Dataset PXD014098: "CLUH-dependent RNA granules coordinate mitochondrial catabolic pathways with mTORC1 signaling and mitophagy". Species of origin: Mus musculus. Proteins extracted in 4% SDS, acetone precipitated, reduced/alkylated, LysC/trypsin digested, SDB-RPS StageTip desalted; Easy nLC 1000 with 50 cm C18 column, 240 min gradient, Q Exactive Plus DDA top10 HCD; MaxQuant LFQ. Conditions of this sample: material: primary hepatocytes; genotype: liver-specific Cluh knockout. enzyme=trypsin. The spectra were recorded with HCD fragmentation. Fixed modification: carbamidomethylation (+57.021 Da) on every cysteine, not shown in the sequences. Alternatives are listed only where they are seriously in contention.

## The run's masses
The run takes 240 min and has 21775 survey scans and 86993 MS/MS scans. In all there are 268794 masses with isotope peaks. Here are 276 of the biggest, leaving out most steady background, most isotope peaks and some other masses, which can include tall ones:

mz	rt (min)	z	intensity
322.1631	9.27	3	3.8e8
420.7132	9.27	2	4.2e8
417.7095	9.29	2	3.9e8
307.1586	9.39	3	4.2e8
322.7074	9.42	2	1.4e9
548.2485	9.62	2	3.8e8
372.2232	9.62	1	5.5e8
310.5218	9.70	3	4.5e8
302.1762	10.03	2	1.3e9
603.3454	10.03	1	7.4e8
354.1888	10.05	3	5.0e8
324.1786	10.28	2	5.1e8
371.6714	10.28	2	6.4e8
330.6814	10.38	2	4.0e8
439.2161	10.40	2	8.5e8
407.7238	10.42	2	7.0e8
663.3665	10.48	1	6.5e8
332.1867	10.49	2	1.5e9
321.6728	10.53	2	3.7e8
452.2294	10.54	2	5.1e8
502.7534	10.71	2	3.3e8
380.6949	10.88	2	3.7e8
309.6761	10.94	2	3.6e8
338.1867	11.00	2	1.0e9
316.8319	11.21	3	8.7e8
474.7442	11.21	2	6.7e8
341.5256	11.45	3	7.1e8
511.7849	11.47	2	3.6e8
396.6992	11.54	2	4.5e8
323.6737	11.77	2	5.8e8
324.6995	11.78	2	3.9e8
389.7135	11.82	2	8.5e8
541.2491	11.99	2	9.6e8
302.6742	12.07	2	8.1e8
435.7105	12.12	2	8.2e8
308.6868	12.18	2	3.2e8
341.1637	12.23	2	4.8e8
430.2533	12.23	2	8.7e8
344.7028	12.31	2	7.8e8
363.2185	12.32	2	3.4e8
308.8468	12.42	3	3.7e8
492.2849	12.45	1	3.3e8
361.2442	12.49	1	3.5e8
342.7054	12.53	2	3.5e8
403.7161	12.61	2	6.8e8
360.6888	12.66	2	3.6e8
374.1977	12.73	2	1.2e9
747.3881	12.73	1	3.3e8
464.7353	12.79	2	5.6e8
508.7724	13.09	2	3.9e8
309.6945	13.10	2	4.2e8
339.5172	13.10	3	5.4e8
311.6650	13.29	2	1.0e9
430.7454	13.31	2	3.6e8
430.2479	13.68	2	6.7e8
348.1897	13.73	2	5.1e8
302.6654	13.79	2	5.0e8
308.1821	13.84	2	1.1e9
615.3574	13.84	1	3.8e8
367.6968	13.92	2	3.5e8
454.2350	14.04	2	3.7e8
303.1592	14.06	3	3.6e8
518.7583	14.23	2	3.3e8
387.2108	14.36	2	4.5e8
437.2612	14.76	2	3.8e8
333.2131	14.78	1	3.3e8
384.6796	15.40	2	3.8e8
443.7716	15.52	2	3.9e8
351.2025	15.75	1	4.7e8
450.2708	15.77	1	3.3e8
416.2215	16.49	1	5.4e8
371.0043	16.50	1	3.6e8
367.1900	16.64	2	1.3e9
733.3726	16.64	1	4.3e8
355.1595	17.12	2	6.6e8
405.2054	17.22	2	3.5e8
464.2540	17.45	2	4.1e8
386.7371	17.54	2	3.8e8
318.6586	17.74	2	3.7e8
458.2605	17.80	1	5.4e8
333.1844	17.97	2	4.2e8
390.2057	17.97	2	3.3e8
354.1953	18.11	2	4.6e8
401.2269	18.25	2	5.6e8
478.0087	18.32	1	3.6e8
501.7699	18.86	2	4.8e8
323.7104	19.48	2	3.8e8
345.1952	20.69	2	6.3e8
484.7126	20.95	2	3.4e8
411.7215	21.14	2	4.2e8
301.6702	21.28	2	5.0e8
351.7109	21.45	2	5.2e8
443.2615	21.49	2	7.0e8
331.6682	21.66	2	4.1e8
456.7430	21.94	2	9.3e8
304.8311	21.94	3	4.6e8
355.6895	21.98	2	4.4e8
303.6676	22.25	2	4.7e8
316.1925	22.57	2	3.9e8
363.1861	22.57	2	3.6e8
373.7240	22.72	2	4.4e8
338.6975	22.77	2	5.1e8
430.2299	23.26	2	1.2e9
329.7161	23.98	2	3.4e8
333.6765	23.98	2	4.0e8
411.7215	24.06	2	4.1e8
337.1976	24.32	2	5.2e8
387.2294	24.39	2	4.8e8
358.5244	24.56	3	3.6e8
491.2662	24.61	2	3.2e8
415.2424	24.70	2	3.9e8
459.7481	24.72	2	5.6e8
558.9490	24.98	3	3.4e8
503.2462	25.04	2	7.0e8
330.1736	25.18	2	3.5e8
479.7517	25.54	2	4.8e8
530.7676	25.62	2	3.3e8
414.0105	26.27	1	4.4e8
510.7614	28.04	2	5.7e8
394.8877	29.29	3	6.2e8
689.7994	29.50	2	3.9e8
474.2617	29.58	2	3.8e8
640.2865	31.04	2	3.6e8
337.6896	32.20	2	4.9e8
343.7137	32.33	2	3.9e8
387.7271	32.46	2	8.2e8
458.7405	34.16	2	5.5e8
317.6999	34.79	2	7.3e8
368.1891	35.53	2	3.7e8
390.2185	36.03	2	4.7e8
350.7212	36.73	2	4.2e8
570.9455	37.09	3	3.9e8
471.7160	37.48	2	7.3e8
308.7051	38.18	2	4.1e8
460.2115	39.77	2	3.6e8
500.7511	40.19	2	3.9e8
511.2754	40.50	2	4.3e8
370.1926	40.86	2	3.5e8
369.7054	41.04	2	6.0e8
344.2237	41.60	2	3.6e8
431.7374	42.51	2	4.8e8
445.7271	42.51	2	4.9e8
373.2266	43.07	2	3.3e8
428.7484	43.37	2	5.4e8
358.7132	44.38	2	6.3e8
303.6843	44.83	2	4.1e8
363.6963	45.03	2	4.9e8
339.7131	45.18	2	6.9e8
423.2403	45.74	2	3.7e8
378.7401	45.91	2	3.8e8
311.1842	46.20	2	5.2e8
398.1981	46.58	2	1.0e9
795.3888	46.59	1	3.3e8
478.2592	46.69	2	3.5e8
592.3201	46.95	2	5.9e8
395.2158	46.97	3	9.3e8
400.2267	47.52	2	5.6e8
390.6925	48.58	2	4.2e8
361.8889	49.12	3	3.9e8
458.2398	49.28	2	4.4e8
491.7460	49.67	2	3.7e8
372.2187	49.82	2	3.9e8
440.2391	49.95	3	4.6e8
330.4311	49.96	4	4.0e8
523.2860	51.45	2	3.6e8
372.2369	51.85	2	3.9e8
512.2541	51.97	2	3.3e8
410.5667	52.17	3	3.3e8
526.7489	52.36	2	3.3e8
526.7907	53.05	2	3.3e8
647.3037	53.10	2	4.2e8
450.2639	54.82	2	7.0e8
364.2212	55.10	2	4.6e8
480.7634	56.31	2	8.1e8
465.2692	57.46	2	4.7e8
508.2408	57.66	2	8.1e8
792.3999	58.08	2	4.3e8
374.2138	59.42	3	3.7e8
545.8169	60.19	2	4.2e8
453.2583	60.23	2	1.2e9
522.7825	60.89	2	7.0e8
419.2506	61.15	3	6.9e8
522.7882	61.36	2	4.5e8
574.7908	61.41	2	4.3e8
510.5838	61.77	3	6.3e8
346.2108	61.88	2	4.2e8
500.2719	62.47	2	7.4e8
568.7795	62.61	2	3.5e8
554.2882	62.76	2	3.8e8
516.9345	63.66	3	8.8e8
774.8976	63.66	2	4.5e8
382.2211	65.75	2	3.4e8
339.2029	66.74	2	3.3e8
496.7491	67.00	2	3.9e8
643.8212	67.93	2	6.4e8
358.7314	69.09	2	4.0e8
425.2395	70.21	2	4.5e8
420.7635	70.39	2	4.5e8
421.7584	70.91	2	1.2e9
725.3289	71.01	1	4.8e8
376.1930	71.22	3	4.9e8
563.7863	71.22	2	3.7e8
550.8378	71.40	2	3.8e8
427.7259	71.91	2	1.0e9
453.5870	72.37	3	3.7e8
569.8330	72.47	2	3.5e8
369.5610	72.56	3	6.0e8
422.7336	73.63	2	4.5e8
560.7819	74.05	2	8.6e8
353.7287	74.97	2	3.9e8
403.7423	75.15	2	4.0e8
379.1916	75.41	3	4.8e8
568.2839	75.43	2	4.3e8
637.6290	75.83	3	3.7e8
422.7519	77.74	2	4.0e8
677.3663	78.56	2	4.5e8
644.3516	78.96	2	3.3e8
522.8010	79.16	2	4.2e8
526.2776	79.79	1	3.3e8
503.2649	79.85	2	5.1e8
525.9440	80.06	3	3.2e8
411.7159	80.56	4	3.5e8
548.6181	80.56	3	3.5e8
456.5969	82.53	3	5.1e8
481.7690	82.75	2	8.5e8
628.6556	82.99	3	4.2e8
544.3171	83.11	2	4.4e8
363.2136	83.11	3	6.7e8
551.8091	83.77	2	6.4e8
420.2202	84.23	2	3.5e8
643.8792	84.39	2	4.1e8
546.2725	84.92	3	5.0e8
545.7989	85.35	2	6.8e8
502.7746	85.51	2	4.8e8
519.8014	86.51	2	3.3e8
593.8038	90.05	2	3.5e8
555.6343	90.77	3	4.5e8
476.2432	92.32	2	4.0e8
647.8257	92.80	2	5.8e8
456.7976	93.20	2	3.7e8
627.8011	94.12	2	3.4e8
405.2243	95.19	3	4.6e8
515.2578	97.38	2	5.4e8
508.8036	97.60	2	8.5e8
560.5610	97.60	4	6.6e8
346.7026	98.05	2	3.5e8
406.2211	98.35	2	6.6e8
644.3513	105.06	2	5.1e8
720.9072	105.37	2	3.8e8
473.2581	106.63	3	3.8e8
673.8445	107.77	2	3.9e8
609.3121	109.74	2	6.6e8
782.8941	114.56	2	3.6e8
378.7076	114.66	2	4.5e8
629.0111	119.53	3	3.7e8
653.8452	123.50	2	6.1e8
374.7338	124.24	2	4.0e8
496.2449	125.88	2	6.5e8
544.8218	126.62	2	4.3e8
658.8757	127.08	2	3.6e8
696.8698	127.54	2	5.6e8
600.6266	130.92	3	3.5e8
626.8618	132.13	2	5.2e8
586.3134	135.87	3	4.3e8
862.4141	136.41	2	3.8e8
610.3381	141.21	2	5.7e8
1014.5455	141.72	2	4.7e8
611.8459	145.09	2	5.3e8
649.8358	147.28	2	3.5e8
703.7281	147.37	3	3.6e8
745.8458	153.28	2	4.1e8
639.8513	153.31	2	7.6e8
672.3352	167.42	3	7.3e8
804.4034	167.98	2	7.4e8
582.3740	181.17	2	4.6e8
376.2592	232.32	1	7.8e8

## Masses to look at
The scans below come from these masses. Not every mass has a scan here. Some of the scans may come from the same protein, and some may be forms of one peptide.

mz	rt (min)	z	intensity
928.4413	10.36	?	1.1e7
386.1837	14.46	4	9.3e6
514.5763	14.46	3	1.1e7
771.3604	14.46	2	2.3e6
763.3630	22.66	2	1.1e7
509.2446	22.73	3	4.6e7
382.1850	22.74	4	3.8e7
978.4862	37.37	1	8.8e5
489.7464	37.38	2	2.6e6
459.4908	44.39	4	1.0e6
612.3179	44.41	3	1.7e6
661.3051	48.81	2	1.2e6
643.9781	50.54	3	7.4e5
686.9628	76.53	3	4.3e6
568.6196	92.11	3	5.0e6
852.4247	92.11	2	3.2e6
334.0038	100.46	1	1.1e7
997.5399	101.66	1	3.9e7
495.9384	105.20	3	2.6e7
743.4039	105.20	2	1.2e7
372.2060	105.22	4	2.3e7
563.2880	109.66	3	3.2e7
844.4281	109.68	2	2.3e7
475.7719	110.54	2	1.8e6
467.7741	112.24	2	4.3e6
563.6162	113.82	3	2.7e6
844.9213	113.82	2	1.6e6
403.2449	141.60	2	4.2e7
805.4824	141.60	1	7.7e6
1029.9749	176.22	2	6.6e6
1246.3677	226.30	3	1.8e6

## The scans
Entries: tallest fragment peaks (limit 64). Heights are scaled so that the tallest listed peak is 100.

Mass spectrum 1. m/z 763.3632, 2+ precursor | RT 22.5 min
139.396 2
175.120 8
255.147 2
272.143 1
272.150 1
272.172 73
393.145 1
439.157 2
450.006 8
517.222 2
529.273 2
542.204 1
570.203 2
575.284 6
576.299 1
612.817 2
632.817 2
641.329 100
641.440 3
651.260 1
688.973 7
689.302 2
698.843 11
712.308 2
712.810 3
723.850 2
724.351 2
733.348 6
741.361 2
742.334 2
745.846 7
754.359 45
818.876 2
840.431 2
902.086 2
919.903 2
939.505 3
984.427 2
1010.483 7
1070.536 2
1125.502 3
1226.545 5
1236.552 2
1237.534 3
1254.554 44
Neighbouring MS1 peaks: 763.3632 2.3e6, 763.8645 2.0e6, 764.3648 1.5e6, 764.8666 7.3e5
Suggested sequence: EDGHMVTARQEPR
Est. probability: 99%
Explained peaks:
m/z 641.33: y11(2+)
m/z 272.17: y2
m/z 754.36: prec-H2O(2+)
m/z 1254.55: b11
m/z 698.84: y12(2+)
m/z 175.12: y1
m/z 939.51: y8-NH3
m/z 1237.53: b11-NH3
m/z 1125.50: b10
m/z 632.82: y11-NH3(2+)
m/z 529.27: y4
m/z 439.16: b4
m/z 840.43: y7-NH3
m/z 255.15: y2-NH3
m/z 1070.54: y9-NH3
m/z 612.82: y10(2+)
m/z 1236.55: b11-H2O
m/z 570.20: b5
m/z 651.26: b6-H2O
m/z 542.20: a5

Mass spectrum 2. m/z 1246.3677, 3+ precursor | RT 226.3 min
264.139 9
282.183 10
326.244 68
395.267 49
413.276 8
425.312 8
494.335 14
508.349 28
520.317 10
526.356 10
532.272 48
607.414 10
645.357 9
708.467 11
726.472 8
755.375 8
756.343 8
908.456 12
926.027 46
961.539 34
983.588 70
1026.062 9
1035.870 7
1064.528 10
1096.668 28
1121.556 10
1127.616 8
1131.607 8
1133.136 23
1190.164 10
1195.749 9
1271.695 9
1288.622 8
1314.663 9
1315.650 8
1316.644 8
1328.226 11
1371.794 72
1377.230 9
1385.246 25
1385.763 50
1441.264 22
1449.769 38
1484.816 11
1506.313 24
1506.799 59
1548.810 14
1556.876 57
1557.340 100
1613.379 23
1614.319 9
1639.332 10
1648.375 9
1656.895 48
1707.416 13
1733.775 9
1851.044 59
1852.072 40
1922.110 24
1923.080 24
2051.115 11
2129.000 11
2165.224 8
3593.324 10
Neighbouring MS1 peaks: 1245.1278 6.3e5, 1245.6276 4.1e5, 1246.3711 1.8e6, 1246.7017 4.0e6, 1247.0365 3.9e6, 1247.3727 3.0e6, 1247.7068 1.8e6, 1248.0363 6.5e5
Suggested sequence: LVLVSITLENNYLTLEAPGMEQIVLPIKLPSSNK
Est. probability: 90%
Explained peaks:
m/z 983.59: y9
m/z 326.24: b3
m/z 1851.04: y17
m/z 1656.90: y30(2+)
m/z 532.27: y5
m/z 926.03: y17(2+)
m/z 1449.77: y26(2+)
m/z 961.54: y18(2+)
m/z 1096.67: y10
m/z 1385.25: y25(2+)
m/z 1506.31: y27(2+)
m/z 1613.38: y29(2+)
m/z 1133.14: y21(2+)
m/z 1441.26: y26-NH3(2+)
m/z 494.34: b5-H2O
m/z 2051.12: y19
m/z 708.47: b7-H2O
m/z 1328.23: y24(2+)
m/z 607.41: b6-H2O
m/z 1026.06: y19(2+)
m/z 1195.75: y11
m/z 1648.38: y30-NH3(2+)
m/z 645.36: y6
m/z 413.28: LVSI internal
m/z 425.31: b4
m/z 726.47: b7

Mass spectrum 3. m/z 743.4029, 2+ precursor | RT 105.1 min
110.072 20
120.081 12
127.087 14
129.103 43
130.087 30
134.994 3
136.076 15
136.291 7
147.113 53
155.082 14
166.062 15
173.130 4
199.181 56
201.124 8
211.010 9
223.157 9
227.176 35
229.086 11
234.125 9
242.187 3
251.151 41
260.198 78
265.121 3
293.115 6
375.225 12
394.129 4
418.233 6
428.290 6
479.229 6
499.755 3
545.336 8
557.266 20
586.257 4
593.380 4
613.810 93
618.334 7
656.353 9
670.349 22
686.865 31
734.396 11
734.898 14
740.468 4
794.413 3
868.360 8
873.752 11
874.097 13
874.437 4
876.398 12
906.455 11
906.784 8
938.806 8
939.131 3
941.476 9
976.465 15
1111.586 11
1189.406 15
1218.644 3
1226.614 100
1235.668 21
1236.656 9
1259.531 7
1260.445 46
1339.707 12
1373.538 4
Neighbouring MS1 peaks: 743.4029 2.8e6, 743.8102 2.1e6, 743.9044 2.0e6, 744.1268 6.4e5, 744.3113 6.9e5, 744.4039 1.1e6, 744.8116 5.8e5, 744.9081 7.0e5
Suggested sequence: IHNCRLFGLDIK
Est. probability: 99%
Explained peaks:
m/z 1226.61: b10
m/z 613.81: b10(2+)
m/z 260.20: y2
m/z 147.11: y1
m/z 129.10: y1-H2O
m/z 251.15: b2
m/z 686.87: y11(2+)
m/z 130.09: y1-NH3
m/z 670.35: b11(2+)
m/z 1235.67: y10
m/z 110.07: imm(H)
m/z 734.90: prec-NH3(2+)
m/z 120.08: imm(F)
m/z 375.23: y3
m/z 1339.71: b11
m/z 1111.59: b9
m/z 734.40: prec-H2O(2+)
m/z 223.16: a2
m/z 941.48: b7
m/z 545.34: y5
m/z 618.33: y10(2+)
m/z 242.19: y2-H2O
m/z 794.41: b6
m/z 1218.64: y10-NH3
m/z 499.76: b8(2+)

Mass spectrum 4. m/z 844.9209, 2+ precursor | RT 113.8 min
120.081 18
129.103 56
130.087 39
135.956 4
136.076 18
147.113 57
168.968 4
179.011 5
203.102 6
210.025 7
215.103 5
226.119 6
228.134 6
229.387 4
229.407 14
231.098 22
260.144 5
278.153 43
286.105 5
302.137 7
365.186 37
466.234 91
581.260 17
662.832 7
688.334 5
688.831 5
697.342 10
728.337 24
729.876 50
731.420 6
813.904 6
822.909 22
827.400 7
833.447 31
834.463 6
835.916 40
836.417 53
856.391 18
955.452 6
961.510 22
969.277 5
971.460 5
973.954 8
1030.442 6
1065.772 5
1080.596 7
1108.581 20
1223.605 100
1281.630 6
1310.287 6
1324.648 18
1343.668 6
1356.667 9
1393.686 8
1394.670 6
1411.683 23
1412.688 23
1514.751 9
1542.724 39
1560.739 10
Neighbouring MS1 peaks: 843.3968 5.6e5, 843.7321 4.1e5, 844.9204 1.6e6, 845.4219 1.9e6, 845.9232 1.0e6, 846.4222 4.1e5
Suggested sequence: TQ[Deamidated]AYRLVQFDTSMK
Est. probability: 99%
Explained peaks:
m/z 1223.61: b10
m/z 466.23: y4
m/z 147.11: y1
m/z 129.10: y1-H2O
m/z 836.42: prec-NH3(2+)
m/z 729.88: y12(2+)
m/z 278.15: y2
m/z 835.92: prec-H2O(2+)
m/z 130.09: y1-NH3
m/z 1542.72: b13
m/z 365.19: y3
m/z 833.45: b7
m/z 728.34: y6
m/z 1412.69: b12 M+1
m/z 1411.68: b12
m/z 961.51: b8
m/z 231.10: b2
m/z 1108.58: b9
m/z 856.39: y7
m/z 1324.65: b11
m/z 120.08: imm(F)
m/z 136.08: imm(Y)
m/z 581.26: y5
m/z 697.34: b12-H2O(2+)
m/z 1393.69: b12-H2O
m/z 662.83: b11(2+)
m/z 302.14: b3
m/z 228.13: VQ internal
m/z 1394.67: b12-NH3
m/z 203.10: a2
m/z 955.45: y8
m/z 260.14: y2-H2O

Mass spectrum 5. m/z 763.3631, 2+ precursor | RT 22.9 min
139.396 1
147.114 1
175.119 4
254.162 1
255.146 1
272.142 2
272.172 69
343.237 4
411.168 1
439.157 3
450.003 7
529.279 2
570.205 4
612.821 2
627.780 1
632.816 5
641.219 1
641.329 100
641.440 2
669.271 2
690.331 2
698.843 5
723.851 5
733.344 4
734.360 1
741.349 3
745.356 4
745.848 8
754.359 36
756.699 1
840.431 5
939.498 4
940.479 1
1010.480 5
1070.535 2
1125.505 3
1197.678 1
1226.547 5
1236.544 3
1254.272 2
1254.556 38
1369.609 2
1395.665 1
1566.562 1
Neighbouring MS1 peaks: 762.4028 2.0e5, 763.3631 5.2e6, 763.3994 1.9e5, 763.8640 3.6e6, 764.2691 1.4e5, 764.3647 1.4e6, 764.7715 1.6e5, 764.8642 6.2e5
Same precursor as scan 1 and at about the same time. Shared peaks include scan 1's b10, b11, y1, y2, y4, y10(2+), y11(2+) and y12(2+).
Suggested sequence: EDGHMVTARQEPR
Est. probability: 99%
Explained peaks:
m/z 641.33: y11(2+)
m/z 272.17: y2
m/z 1254.56: b11
m/z 754.36: prec-H2O(2+)
m/z 698.84: y12(2+)
m/z 840.43: y7-NH3
m/z 632.82: y11-NH3(2+)
m/z 939.50: y8-NH3
m/z 175.12: y1
m/z 570.21: b5
m/z 439.16: b4
m/z 1125.51: b10
m/z 1236.54: b11-H2O
m/z 612.82: y10(2+)
m/z 529.28: y4
m/z 1070.54: y9-NH3
m/z 669.27: b6
m/z 690.33: y12-NH3(2+)
m/z 255.15: y2-NH3
m/z 254.16: y2-H2O
m/z 627.78: b11(2+)

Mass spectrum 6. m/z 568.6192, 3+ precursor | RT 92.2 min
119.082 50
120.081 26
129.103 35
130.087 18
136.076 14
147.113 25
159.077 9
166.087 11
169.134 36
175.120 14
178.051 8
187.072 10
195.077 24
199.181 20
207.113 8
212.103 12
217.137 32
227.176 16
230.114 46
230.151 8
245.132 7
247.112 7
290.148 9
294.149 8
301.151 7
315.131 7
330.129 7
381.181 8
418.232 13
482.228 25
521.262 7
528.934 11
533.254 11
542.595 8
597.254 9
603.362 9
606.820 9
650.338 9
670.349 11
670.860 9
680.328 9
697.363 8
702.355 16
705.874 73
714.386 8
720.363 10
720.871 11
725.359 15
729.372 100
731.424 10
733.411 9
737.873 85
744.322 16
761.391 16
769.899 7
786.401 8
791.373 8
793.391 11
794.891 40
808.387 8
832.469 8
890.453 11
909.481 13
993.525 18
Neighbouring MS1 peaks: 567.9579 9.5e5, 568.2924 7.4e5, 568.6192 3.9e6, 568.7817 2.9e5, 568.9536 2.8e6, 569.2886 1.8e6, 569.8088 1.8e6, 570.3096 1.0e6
Suggested sequence: TQAYRLVQFDTSM[Oxidation]K
Est. probability: 99%
Explained peaks:
m/z 737.87: y12(2+)
m/z 705.87: y12-CH4SO(2+)
m/z 230.11: b2
m/z 129.10: y1-H2O
m/z 120.08: imm(F)
m/z 147.11: y1
m/z 482.23: y4
m/z 130.09: y1-NH3
m/z 702.36: y11(2+)
m/z 744.32: y6
m/z 136.08: imm(Y)
m/z 418.23: y4-CH4SO
m/z 212.10: b2-H2O
m/z 793.39: y13-NH3(2+)
m/z 533.25: y5-CH4SO
m/z 597.25: y5
m/z 680.33: y6-CH4SO
m/z 294.15: y2
m/z 381.18: y3
m/z 832.47: b7
m/z 230.15: y2-CH4SO
m/z 808.39: y7-CH4SO
m/z 301.15: b3

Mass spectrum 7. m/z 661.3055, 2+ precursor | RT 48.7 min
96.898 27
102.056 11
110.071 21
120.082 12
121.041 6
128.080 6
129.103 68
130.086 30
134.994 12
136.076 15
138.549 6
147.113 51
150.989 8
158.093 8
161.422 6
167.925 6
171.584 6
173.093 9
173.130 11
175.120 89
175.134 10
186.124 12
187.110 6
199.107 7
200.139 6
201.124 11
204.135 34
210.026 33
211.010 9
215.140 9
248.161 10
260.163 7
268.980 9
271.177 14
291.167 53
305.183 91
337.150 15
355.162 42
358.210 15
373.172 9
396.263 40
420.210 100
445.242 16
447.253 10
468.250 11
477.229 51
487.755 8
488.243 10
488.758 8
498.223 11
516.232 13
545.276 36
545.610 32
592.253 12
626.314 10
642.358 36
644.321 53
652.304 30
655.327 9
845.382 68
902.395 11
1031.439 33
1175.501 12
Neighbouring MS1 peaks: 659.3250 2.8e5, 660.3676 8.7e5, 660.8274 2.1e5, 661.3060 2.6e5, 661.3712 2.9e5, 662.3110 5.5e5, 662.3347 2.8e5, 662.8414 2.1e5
Suggested sequence: [Gln->pyro-Glu]-QRDYALDGESGK
Est. probability: 99%
Explained peaks:
m/z 420.21: y4
m/z 129.10: y1-H2O
m/z 845.38: b7
m/z 291.17: y3
m/z 147.11: y1
m/z 477.23: y5
m/z 204.14: y2
m/z 1031.44: b9
m/z 652.30: prec-H2O(2+)
m/z 130.09: y1-NH3
m/z 136.08: imm(Y)
m/z 516.23: b9(2+)
m/z 1175.50: b11
m/z 592.25: y6
m/z 186.12: y2-H2O
m/z 902.40: b8
m/z 102.06: imm(E)
m/z 187.11: y2-NH3

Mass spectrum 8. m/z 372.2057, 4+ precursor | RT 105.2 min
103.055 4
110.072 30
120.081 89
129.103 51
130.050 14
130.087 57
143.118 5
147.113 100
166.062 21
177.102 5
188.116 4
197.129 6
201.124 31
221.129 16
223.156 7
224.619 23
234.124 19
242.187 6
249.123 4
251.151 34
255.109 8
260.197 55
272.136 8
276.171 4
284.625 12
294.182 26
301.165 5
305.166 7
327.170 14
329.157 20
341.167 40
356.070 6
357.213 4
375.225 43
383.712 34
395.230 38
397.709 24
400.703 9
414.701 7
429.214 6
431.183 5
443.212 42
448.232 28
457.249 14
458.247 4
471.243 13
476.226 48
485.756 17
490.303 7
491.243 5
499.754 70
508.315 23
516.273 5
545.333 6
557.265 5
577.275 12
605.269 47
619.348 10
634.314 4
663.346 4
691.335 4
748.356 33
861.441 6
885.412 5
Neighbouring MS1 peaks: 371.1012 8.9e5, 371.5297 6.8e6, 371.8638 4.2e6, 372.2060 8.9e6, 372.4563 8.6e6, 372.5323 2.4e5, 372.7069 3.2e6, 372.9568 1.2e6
The same neutral mass as scan 3, at another charge and at about the same time. The peaks in common include scan 3's b2, b8(2+), y1, y2, y3 and y5.
Suggested sequence: IHNCRLFGLDIK
Est. probability: 99%
Explained peaks:
m/z 147.11: y1
m/z 120.08: imm(F)
m/z 499.75: b8(2+)
m/z 130.09: y1-NH3
m/z 260.20: y2
m/z 129.10: y1-H2O
m/z 375.23: y3
m/z 341.17: b5(2+)
m/z 251.15: b2
m/z 110.07: imm(H)
m/z 397.71: b6(2+)
m/z 471.24: b7(2+)
m/z 223.16: a2
m/z 242.19: y2-H2O
m/z 545.33: y5
m/z 431.18: NCR internal
m/z 491.24: b8-NH3(2+)
m/z 357.21: y3-H2O
m/z 458.25: y11(3+)
m/z 188.12: y3(2+)
Probably co-isolated: DRGFELTFK, 3+, precursor 371.53. Ions: b2 272.14, y2 294.18, b3 329.16, y3 395.23, b4 476.23, y4 508.32, b5 605.27

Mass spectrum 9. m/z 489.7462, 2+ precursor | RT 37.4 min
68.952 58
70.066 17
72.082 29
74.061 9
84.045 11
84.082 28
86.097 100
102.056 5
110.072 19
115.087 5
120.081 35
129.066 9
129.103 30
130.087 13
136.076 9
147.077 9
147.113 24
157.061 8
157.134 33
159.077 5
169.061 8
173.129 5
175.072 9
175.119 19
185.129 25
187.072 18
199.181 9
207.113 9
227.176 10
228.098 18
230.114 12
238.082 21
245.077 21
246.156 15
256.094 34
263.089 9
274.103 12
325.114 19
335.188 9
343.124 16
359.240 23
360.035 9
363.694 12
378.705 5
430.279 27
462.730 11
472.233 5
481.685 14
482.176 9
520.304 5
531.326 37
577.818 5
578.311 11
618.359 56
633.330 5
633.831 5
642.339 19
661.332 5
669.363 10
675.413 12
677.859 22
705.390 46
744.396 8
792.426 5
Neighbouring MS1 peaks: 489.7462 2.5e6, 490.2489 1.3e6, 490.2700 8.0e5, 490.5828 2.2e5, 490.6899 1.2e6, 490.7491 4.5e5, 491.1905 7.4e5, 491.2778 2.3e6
Suggested sequence: [Acetyl]-GSSSSTALAR
Est. probability: 99%
Explained peaks:
m/z 86.10: imm(L/I)
m/z 618.36: y6
m/z 705.39: y7
m/z 531.33: y5
m/z 256.09: b3-H2O
m/z 430.28: y4
m/z 359.24: y3
m/z 175.12: y1
m/z 187.07: b2
m/z 343.12: b4-H2O
m/z 246.16: y2
m/z 274.10: b3
m/z 74.06: imm(T)
m/z 169.06: b2-H2O
m/z 792.43: y8
m/z 159.08: a2

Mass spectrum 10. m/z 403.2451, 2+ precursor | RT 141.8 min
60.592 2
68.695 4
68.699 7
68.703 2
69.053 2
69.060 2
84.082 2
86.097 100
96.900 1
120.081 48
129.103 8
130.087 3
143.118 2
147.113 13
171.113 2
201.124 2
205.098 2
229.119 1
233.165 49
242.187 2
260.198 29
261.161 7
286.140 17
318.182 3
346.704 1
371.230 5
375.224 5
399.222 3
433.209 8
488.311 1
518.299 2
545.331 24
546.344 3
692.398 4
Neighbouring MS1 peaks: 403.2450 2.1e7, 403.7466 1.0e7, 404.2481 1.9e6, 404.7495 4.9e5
Against scan 3, this peptide measures about 680.32 Da lighter. Shared peaks include that scan's y1, y2, y3 and y5. Shifted by that mass, divided by the ion's charge: that scan's b7 to 261.16 (b2 here), y11(2+) to 346.70 (y6(2+) here).
Suggested sequence: LFGLDIK
Est. probability: 99%
Explained peaks:
m/z 86.10: imm(L/I)
m/z 233.17: a2
m/z 120.08: imm(F)
m/z 260.20: y2
m/z 545.33: y5
m/z 286.14: GLD internal
m/z 147.11: y1
m/z 129.10: y1-H2O
m/z 433.21: FGLD internal
m/z 261.16: b2
m/z 375.22: y3
m/z 692.40: y6
m/z 318.18: b3
m/z 130.09: y1-NH3
m/z 399.22: GLDI internal
m/z 84.08: imm(K-NH3)
m/z 201.12: LD-CO internal
m/z 242.19: y2-H2O
m/z 143.12: GL-CO internal
m/z 171.11: GL internal
m/z 205.10: FG internal
m/z 346.70: y6(2+)
m/z 229.12: LD internal
m/z 488.31: y4

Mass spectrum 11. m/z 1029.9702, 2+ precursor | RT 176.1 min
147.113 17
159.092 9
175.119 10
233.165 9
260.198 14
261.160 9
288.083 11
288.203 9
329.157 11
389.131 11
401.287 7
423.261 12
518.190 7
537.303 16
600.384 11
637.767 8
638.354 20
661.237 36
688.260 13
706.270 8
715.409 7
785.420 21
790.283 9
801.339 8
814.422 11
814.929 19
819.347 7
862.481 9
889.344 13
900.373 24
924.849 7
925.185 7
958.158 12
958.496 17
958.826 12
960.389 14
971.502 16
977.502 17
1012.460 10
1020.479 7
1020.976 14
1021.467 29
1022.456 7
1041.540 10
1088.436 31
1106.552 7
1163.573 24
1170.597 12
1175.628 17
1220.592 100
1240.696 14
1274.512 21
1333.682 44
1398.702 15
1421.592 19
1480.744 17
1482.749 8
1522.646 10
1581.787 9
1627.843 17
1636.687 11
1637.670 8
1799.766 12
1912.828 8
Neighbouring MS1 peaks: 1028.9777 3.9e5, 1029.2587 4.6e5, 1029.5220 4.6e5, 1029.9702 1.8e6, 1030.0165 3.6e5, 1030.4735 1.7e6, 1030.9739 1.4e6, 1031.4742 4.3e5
Suggested sequence: GRDCGDEVAQWFTNYLK
Est. probability: 99%
Explained peaks:
m/z 661.24: b6
m/z 1088.44: b10
m/z 1021.47: prec-NH3(2+)
m/z 900.37: b15(2+)
m/z 1274.51: b11
m/z 785.42: y6
m/z 638.35: y5
m/z 1421.59: b12
m/z 147.11: y1
m/z 971.50: y7
m/z 537.30: y4
m/z 1398.70: y11
m/z 1020.98: prec-H2O(2+)
m/z 960.39: b9
m/z 260.20: y2
m/z 889.34: b8
m/z 1170.60: y9
m/z 1799.77: b15
m/z 423.26: y3
m/z 1636.69: b14
m/z 329.16: b3
m/z 1522.65: b13
m/z 790.28: b7
m/z 159.09: imm(W)
m/z 637.77: b11(2+)
m/z 1912.83: b16

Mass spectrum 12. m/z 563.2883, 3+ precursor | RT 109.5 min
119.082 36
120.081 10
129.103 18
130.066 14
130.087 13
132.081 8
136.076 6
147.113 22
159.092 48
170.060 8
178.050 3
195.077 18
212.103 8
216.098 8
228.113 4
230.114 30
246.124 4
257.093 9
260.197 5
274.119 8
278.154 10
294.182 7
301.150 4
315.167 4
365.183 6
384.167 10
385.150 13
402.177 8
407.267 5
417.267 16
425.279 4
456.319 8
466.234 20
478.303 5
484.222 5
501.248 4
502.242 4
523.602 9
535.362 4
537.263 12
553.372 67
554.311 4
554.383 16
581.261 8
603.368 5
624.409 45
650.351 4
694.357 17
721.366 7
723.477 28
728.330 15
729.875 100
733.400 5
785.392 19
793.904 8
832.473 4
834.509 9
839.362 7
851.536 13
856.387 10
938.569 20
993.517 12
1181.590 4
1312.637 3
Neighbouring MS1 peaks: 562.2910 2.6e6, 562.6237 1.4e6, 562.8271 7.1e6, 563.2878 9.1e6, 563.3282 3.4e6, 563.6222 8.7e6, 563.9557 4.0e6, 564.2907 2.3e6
Against scan 4, this peptide measures about 0.98 Da lighter. Shared peaks include scan 4's y1, y2, y3, y4, y5, y6, y7 and y12(2+). Shifted by that mass: scan 4's b2 to 230.11, b3 to 301.15, b7 to 832.47.
Suggested sequence: TQAYRLVQFDTSMK
Est. probability: 99%
Explained peaks:
m/z 729.88: y12(2+)
m/z 230.11: b2
m/z 147.11: y1
m/z 466.23: y4
m/z 785.39: y13-NH3(2+)
m/z 129.10: y1-H2O
m/z 694.36: y11(2+)
m/z 728.33: y6
m/z 130.09: y1-NH3
m/z 278.15: y2
m/z 856.39: y7
m/z 120.08: imm(F)
m/z 793.90: y13(2+)
m/z 581.26: y5
m/z 212.10: b2-H2O
m/z 839.36: y7-NH3
m/z 721.37: y12-NH3(2+)
m/z 365.18: y3
m/z 136.08: imm(Y)
m/z 733.40: b6
m/z 832.47: b7
m/z 301.15: b3

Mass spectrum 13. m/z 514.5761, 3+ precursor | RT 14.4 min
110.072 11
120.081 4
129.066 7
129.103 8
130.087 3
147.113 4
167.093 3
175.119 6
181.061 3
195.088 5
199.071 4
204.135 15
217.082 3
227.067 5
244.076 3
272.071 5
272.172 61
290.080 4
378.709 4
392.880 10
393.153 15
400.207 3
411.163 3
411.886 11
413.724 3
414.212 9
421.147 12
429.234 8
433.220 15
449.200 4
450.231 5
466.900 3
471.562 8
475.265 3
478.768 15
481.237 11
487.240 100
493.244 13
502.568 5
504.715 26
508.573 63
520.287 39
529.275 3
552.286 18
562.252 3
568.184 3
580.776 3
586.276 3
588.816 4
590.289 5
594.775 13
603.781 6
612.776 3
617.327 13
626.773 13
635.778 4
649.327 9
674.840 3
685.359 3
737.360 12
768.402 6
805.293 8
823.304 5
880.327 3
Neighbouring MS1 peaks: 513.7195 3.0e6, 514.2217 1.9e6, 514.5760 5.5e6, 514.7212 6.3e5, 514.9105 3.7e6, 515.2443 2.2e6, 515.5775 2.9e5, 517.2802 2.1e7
Compared with scan 1, the neutral mass is about 15.99 Da heavier. Recurring here: scan 1's y1, y2 and y4. Shifted by that mass, divided by the ion's charge: that scan's y11(2+) to 649.33.
Suggested sequence: EDGHM[Oxidation]VTARQEPR
Est. probability: 99%
Explained peaks:
m/z 508.57: prec-H2O(3+)
m/z 272.17: y2
m/z 520.29: y9-CH4SO(2+)
m/z 552.29: y9(2+)
m/z 478.77: y8(2+)
m/z 433.22: y11(3+)
m/z 493.24: prec-CH4SO(3+)
m/z 617.33: y11-CH4SO(2+)
m/z 626.77: b11-H2O(2+)
m/z 421.15: b4-H2O
m/z 110.07: imm(H)
m/z 414.21: y10(3+)
m/z 649.33: y11(2+)
m/z 471.56: y12(3+)
m/z 429.23: y7(2+)
m/z 175.12: y1
m/z 227.07: b2-H2O
m/z 635.78: b11(2+)
m/z 378.71: y6(2+)
m/z 217.08: a2
m/z 529.28: y4
m/z 568.18: b5-H2O
m/z 562.25: b10-H2O(2+)

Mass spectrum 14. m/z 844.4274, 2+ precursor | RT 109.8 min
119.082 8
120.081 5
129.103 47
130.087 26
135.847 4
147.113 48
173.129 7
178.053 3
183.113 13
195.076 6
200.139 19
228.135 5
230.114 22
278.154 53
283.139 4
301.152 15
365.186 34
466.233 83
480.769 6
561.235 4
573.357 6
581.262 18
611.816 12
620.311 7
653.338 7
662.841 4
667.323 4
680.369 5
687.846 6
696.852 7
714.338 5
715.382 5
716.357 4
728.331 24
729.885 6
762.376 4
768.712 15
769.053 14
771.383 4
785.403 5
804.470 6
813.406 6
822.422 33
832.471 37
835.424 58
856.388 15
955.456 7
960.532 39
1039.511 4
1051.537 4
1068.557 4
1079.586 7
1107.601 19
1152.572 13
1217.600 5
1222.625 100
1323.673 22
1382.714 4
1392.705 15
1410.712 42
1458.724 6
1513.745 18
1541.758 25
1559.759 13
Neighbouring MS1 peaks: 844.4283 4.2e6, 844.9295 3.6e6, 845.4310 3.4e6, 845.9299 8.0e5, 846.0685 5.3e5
Same neutral mass as scan 12, at another charge and at about the same time. Shared peaks include that scan's y1, y2, y3, y4, y5, y6, y7 and y12(2+).
Suggested sequence: TQAYRLVQFDTSMK
Est. probability: 99%
Explained peaks:
m/z 1222.63: b10
m/z 466.23: y4
m/z 835.42: prec-H2O(2+)
m/z 278.15: y2
m/z 147.11: y1
m/z 129.10: y1-H2O
m/z 1410.71: b12
m/z 960.53: b8
m/z 832.47: b7
m/z 365.19: y3
m/z 130.09: y1-NH3
m/z 1541.76: b13
m/z 728.33: y6
m/z 1323.67: b11
m/z 230.11: b2
m/z 200.14: VQ-CO internal
m/z 1107.60: b9
m/z 581.26: y5
m/z 1513.75: a13
m/z 1392.71: b12-H2O
m/z 301.15: b3
m/z 856.39: y7
m/z 611.82: b10(2+)
m/z 696.85: b12-H2O(2+)
m/z 955.46: y8
m/z 620.31: b5
m/z 653.34: b11-H2O(2+)
m/z 804.47: a7
m/z 1458.72: y12
m/z 480.77: b8(2+)
m/z 729.89: y12(2+)
m/z 120.08: imm(F)
m/z 715.38: b6-H2O
m/z 785.40: y13-NH3(2+)
m/z 228.14: VQ internal
m/z 1382.71: a12
m/z 1068.56: y9
m/z 762.38: b13-H2O(2+)
m/z 283.14: b3-H2O
m/z 771.38: b13(2+)

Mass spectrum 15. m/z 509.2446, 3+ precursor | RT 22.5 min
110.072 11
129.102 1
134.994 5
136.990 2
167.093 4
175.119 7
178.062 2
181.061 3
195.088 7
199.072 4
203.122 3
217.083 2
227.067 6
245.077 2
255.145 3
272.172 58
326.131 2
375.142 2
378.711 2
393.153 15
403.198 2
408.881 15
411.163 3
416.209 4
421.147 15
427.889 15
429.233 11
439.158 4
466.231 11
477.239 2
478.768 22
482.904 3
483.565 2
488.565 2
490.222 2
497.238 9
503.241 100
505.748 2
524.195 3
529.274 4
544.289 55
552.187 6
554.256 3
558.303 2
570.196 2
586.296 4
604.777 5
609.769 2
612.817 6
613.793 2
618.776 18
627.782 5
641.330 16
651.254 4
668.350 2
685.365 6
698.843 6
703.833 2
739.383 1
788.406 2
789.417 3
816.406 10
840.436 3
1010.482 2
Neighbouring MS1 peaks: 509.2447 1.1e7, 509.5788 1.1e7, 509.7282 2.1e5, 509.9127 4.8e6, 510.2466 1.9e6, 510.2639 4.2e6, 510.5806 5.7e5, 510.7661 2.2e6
The same neutral mass as scan 1, at another charge and at about the same time. Shared peaks include scan 1's b4, b5, y1, y2, y4, y10(2+), y11(2+) and y12(2+).
Suggested sequence: EDGHMVTARQEPR
Est. probability: 99%
Explained peaks:
m/z 503.24: prec-H2O(3+)
m/z 272.17: y2
m/z 544.29: y9(2+)
m/z 478.77: y8(2+)
m/z 618.78: b11-H2O(2+)
m/z 641.33: y11(2+)
m/z 427.89: y11(3+)
m/z 408.88: y10(3+)
m/z 421.15: b4-H2O
m/z 110.07: imm(H)
m/z 466.23: y12(3+)
m/z 429.23: y7(2+)
m/z 175.12: y1
m/z 195.09: GH internal
m/z 698.84: y12(2+)
m/z 612.82: y10(2+)
m/z 552.19: b5-H2O
m/z 227.07: b2-H2O
m/z 627.78: b11(2+)
m/z 167.09: GH-CO internal
m/z 439.16: b4
m/z 651.25: b6-H2O
m/z 529.27: y4
m/z 554.26: b10-H2O(2+)
m/z 411.16: a4
m/z 255.15: y2-NH3
m/z 840.44: y7-NH3
m/z 490.22: b9-H2O(2+)
m/z 217.08: a2
m/z 378.71: y6(2+)
m/z 570.20: b5
m/z 668.35: y5-NH3
m/z 326.13: b6-H2O(2+)
m/z 245.08: b2
m/z 739.38: y6-NH3

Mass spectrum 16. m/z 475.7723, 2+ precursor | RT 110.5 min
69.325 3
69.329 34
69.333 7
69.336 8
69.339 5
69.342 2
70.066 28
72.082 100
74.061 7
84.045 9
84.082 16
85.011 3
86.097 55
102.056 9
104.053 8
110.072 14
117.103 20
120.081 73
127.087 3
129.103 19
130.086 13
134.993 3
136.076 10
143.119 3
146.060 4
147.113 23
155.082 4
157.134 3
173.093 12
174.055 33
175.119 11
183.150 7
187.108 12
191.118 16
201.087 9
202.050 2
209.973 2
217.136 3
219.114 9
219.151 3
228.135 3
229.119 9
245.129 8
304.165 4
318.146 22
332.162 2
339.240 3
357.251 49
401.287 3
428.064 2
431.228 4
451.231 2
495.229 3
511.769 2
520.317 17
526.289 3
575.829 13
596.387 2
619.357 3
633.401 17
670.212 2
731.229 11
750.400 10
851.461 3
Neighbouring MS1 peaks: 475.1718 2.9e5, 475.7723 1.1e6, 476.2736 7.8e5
Suggested sequence: VW[Dioxidation]IYPIK
Est. probability: 90%
Explained peaks:
m/z 72.08: imm(V)
m/z 86.10: imm(L/I)
m/z 357.25: y3
m/z 70.07: imm(P)
m/z 147.11: y1
m/z 318.15: b2
m/z 129.10: y1-H2O
m/z 520.32: y4
m/z 633.40: y5
m/z 84.08: imm(K-NH3)
m/z 130.09: y1-NH3
m/z 136.08: imm(Y)
m/z 431.23: b3
m/z 304.17: W[Dioxidation]I-CO internal
m/z 495.23: W[Dioxidation]IY internal
m/z 339.24: y3-H2O
m/z 851.46: y6
m/z 332.16: W[Dioxidation]I internal

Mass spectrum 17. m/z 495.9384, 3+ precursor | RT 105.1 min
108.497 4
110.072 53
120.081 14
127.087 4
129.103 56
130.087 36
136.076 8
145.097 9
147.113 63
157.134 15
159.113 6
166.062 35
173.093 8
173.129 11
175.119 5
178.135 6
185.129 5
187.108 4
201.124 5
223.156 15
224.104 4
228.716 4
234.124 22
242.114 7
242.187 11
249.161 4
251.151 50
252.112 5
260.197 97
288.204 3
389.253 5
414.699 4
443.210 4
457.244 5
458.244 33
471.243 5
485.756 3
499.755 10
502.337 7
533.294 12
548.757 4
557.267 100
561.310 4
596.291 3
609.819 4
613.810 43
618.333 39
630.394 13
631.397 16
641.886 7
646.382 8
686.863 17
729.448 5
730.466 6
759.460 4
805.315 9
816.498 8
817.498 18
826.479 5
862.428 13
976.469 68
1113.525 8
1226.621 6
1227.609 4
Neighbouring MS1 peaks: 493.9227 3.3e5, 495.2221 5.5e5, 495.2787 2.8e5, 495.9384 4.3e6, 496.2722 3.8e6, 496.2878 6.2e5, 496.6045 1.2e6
Same neutral mass as scan 8, in a different charge state and at about the same time. Recurring here: that scan's b2, b7(2+), b8(2+), y1, y2 and y11(3+).
Suggested sequence: IHNCRLFGLDIK
Est. probability: 98%
Explained peaks:
m/z 260.20: y2
m/z 147.11: y1
m/z 129.10: y1-H2O
m/z 110.07: imm(H)
m/z 251.15: b2
m/z 613.81: b10(2+)
m/z 618.33: y10(2+)
m/z 130.09: y1-NH3
m/z 458.24: y11(3+)
m/z 686.86: y11(2+)
m/z 223.16: a2
m/z 120.08: imm(F)
m/z 242.19: y2-H2O
m/z 499.76: b8(2+)
m/z 1226.62: b10
m/z 252.11: HN internal
m/z 471.24: b7(2+)
m/z 561.31: y9(2+)
m/z 609.82: y10-NH3(2+)

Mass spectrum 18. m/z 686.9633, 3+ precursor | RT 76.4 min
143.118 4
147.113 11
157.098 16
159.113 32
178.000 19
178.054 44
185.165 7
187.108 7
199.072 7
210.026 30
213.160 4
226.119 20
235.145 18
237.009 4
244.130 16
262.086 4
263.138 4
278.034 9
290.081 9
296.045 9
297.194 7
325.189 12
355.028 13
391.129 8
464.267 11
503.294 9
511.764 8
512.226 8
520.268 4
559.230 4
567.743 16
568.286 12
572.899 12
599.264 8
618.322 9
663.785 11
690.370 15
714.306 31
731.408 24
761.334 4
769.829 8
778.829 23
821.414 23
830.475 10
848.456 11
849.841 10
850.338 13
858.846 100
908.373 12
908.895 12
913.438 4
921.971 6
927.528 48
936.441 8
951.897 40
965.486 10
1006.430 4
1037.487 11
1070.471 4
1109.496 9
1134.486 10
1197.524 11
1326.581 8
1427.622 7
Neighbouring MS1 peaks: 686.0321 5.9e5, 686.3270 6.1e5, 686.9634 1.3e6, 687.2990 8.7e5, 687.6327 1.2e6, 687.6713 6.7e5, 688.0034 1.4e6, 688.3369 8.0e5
Suggested sequence: GVSVCETECTDMGLRCGK
Est. probability: 99%
Explained peaks:
m/z 858.85: y14(2+)
m/z 951.90: y16(2+)
m/z 714.31: y12(2+)
m/z 778.83: y13(2+)
m/z 821.41: y7
m/z 226.12: b3-H2O
m/z 244.13: b3
m/z 157.10: b2
m/z 690.37: y6
m/z 850.34: y14-NH3(2+)
m/z 325.19: b4-H2O
m/z 908.37: y15(2+)
m/z 1197.52: y10
m/z 1037.49: y9
m/z 663.79: y11(2+)
m/z 147.11: y1
m/z 849.84: y14-H2O(2+)
m/z 290.08: CE internal
m/z 391.13: CET internal
m/z 1326.58: y11
m/z 936.44: y8
m/z 599.26: y10(2+)
m/z 769.83: y13-H2O(2+)
m/z 187.11: y2-NH3
m/z 1427.62: y12
m/z 520.27: y4
m/z 262.09: CT internal

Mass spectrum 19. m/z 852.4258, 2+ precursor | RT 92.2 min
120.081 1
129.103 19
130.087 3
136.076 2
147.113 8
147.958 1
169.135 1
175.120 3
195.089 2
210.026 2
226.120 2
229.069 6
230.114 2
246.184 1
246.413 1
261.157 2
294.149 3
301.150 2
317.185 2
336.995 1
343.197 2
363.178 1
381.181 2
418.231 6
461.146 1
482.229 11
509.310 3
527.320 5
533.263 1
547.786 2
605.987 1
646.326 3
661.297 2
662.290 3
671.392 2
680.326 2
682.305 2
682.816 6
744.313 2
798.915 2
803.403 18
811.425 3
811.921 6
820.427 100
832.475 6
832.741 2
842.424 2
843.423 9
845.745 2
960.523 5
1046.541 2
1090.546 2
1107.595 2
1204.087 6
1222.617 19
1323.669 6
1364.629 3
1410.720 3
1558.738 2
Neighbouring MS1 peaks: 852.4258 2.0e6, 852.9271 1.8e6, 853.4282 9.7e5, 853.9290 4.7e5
The same neutral mass as scan 6, at another charge and at about the same time. Shared peaks include that scan's b2, b3, b7, y1, y2, y3, y4 and y6.
Suggested sequence: TQAYRLVQFDTSM[Oxidation]K
Est. probability: 99%
Explained peaks:
m/z 820.43: prec-CH4SO(2+)
m/z 1222.62: b10
m/z 129.10: y1-H2O
m/z 482.23: y4
m/z 843.42: prec-H2O(2+)
m/z 147.11: y1
m/z 832.48: b7
m/z 418.23: y4-CH4SO
m/z 1323.67: b11
m/z 960.52: b8
m/z 294.15: y2
m/z 1410.72: b12
m/z 130.09: y1-NH3
m/z 680.33: y6-CH4SO
m/z 1107.60: b9
m/z 230.11: b2
m/z 381.18: y3
m/z 136.08: imm(Y)
m/z 744.31: y6
m/z 301.15: b3
m/z 120.08: imm(F)

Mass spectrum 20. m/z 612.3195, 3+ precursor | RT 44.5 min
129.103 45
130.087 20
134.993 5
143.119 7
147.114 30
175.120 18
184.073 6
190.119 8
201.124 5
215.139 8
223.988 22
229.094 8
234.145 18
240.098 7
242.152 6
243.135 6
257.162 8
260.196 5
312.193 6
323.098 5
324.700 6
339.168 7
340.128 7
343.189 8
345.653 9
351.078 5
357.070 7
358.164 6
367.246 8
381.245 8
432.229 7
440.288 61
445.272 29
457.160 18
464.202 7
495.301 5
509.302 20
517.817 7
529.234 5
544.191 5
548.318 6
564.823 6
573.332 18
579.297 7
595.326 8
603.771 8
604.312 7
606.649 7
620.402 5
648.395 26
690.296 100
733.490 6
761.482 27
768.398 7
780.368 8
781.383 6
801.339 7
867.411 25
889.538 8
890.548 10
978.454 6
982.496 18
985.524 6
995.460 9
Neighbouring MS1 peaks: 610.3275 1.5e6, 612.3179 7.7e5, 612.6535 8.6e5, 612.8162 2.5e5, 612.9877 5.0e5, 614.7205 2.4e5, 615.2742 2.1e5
Suggested sequence: GLHRALLQQQPEDDSK
Est. probability: 99%
Explained peaks:
m/z 690.30: y6
m/z 129.10: y1-H2O
m/z 147.11: y1
m/z 445.27: b8(2+)
m/z 761.48: b7
m/z 648.40: b6
m/z 509.30: b9(2+)
m/z 130.09: y1-NH3
m/z 457.16: PEDD internal
m/z 573.33: b10(2+)
m/z 234.15: y2
m/z 345.65: y6(2+)
m/z 889.54: b8
m/z 381.25: b7(2+)
m/z 143.12: a2
m/z 606.65: prec-NH3(3+)
m/z 464.20: y4
m/z 324.70: b6(2+)
m/z 733.49: a7
m/z 242.15: LQ internal
m/z 564.82: b10-NH3(2+)
m/z 544.19: PEDDS internal
m/z 620.40: a6

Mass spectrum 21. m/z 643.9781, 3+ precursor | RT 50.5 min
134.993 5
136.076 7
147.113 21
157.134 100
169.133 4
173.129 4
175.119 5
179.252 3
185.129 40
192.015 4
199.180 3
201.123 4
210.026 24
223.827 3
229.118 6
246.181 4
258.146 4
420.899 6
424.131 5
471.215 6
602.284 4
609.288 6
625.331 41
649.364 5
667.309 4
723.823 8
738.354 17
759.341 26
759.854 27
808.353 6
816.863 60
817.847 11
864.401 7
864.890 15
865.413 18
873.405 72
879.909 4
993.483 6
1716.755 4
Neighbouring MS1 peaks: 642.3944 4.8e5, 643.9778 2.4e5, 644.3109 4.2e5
Suggested sequence: AILDANDSHQTDTSSQVK
Est. probability: 99%
Explained peaks:
m/z 157.13: a2
m/z 873.41: y16(2+)
m/z 816.86: y15(2+)
m/z 185.13: b2
m/z 759.34: y14(2+)
m/z 147.11: y1
m/z 865.41: y8
m/z 864.89: y16-NH3(2+)
m/z 723.82: y13(2+)
m/z 864.40: y16-H2O(2+)
m/z 808.35: y15-NH3(2+)
m/z 229.12: LD internal
m/z 609.29: y11(2+)
m/z 993.48: y9
m/z 649.36: y6
m/z 201.12: LD-CO internal
m/z 246.18: y2

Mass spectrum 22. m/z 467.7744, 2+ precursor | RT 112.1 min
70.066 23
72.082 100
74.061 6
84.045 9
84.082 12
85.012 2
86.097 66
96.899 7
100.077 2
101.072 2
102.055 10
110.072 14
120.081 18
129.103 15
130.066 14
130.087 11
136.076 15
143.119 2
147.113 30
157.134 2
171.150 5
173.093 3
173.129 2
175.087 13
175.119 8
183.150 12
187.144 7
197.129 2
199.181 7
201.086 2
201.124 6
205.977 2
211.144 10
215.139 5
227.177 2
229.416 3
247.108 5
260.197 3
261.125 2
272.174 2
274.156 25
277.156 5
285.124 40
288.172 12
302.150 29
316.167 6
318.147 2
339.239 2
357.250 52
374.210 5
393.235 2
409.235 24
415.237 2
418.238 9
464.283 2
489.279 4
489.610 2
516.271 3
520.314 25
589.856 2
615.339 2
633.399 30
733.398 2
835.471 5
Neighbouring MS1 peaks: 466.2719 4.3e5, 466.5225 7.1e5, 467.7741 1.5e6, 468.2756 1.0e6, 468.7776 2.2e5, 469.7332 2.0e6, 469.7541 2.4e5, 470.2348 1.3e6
Compared with scan 16, this peptide measures about 16.00 Da lighter. The peaks in common include scan 16's y1, y3, y4 and y5. Shifted by that mass: scan 16's b2 to 302.15, b3 to 415.24, y6 to 835.47.
Suggested sequence: VW[Oxidation]IYPIK
Est. probability: 90%
Explained peaks:
m/z 72.08: imm(V)
m/z 86.10: imm(L/I)
m/z 357.25: y3
m/z 147.11: y1
m/z 633.40: y5
m/z 302.15: b2
m/z 520.31: y4
m/z 274.16: a2
m/z 70.07: imm(P)
m/z 136.08: imm(Y)
m/z 129.10: y1-H2O
m/z 84.08: imm(K-NH3)
m/z 288.17: W[Oxidation]I-CO internal
m/z 183.15: PI-CO internal
m/z 130.09: y1-NH3
m/z 211.14: PI internal
m/z 418.24: y6(2+)
m/z 316.17: W[Oxidation]I internal
m/z 277.16: IY internal
m/z 835.47: y6
m/z 374.21: IYP internal
m/z 260.20: y2
m/z 339.24: y3-H2O
m/z 415.24: b3
m/z 261.13: YP internal

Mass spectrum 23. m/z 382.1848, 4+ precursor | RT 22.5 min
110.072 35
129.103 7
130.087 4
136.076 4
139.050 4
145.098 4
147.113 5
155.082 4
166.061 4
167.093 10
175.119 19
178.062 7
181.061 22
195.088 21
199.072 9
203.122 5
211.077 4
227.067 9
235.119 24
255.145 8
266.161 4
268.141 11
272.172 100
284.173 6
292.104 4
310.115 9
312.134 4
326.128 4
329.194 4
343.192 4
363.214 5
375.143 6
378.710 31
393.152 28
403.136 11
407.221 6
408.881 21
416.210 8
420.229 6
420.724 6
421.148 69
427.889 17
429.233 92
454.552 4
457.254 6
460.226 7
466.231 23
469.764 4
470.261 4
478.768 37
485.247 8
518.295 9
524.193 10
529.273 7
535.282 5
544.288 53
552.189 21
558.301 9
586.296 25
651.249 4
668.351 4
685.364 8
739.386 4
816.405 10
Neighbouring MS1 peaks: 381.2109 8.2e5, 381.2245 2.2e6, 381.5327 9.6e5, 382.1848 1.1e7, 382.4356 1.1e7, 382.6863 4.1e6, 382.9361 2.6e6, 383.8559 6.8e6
Same neutral mass as scan 5, at another charge and at about the same time. Shared peaks include scan 5's y1, y2 and y4.
Suggested sequence: EDGHMVTARQEPR
Est. probability: 99%
Explained peaks:
m/z 272.17: y2
m/z 429.23: y7(2+)
m/z 421.15: b4-H2O
m/z 544.29: y9(2+)
m/z 478.77: y8(2+)
m/z 110.07: imm(H)
m/z 378.71: y6(2+)
m/z 466.23: y12(3+)
m/z 195.09: GH internal
m/z 552.19: b5-H2O
m/z 408.88: y10(3+)
m/z 175.12: y1
m/z 427.89: y11(3+)
m/z 167.09: GH-CO internal
m/z 227.07: b2-H2O
m/z 310.12: DGH internal
m/z 485.25: ARQE internal
m/z 255.15: y2-NH3
m/z 529.27: y4
m/z 420.23: y7-H2O(2+)
m/z 420.72: y7-NH3(2+)
m/z 457.25: TARQ internal
m/z 535.28: y9-H2O(2+)
m/z 326.13: GHM internal
m/z 211.08: b4-H2O(2+)
m/z 343.19: y5(2+)
m/z 668.35: y5-NH3
m/z 739.39: y6-NH3
m/z 469.76: y8-H2O(2+)
m/z 329.19: TAR internal

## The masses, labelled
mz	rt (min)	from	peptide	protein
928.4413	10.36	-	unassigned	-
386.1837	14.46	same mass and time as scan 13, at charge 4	EDGHM[Oxidation]VTARQEPR	Mtarc2
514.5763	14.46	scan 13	EDGHM[Oxidation]VTARQEPR	Mtarc2
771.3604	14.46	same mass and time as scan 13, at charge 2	EDGHM[Oxidation]VTARQEPR	Mtarc2
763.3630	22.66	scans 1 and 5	EDGHMVTARQEPR	Mtarc2
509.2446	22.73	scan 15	EDGHMVTARQEPR	Mtarc2
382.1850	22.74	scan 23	EDGHMVTARQEPR	Mtarc2
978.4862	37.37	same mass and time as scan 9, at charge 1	[Acetyl]-GSSSSTALAR	Mtarc2
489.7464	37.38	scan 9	[Acetyl]-GSSSSTALAR	Mtarc2
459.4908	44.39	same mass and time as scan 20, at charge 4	GLHRALLQQQPEDDSK	Srp68
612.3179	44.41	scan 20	GLHRALLQQQPEDDSK	Srp68
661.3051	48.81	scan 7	[Gln->pyro-Glu]-QRDYALDGESGK	Srp68
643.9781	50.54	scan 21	AILDANDSHQTDTSSQVK	Srp68
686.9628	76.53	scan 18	GVSVCETECTDMGLRCGK	Mtarc2
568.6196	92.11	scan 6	TQAYRLVQFDTSM[Oxidation]K	Mtarc2
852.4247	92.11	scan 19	TQAYRLVQFDTSM[Oxidation]K	Mtarc2
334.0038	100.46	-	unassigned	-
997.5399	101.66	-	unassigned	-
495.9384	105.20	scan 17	IHNCRLFGLDIK	Mtarc2
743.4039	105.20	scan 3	IHNCRLFGLDIK	Mtarc2
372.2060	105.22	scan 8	IHNCRLFGLDIK	Mtarc2
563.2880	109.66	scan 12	TQAYRLVQFDTSMK	Mtarc2
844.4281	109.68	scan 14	TQAYRLVQFDTSMK	Mtarc2
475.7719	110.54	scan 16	VW[Dioxidation]IYPIK	Mtarc2
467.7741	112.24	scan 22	VW[Oxidation]IYPIK	Mtarc2
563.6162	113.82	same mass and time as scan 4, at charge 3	TQ[Deamidated]AYRLVQFDTSMK	Mtarc2
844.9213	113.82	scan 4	TQ[Deamidated]AYRLVQFDTSMK	Mtarc2
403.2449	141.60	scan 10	LFGLDIK	Mtarc2 (or a close relative)
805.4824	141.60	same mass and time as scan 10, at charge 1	LFGLDIK	Mtarc2 (or a close relative)
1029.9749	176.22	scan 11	GRDCGDEVAQWFTNYLK	Mtarc2
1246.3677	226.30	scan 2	LVLVSITLENNYLTLEAPGMEQIVLPIKLPSSNK	Mtarc2

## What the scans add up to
- Scans 1, 2, 3, 4, 5, 6, 8, 9, 10, 11, 12, 13, 14, 15, 16, 17, 18, 19, 22 and 23: 9 peptides of Mitochondrial amidoxime reducing component 2 (Mtarc2, Q922Q1). These scans cover residues 2-11, 60-66, 70-87 and 98-187 of its 338 residues. 1 of the peptides could also come from a close relative.
- Scans 7, 20 and 21: 3 peptides of Signal recognition particle subunit SRP68 (Srp68, Q8BMA6). These scans cover residues 360-371, 400-415 and 530-547 of its 625 residues.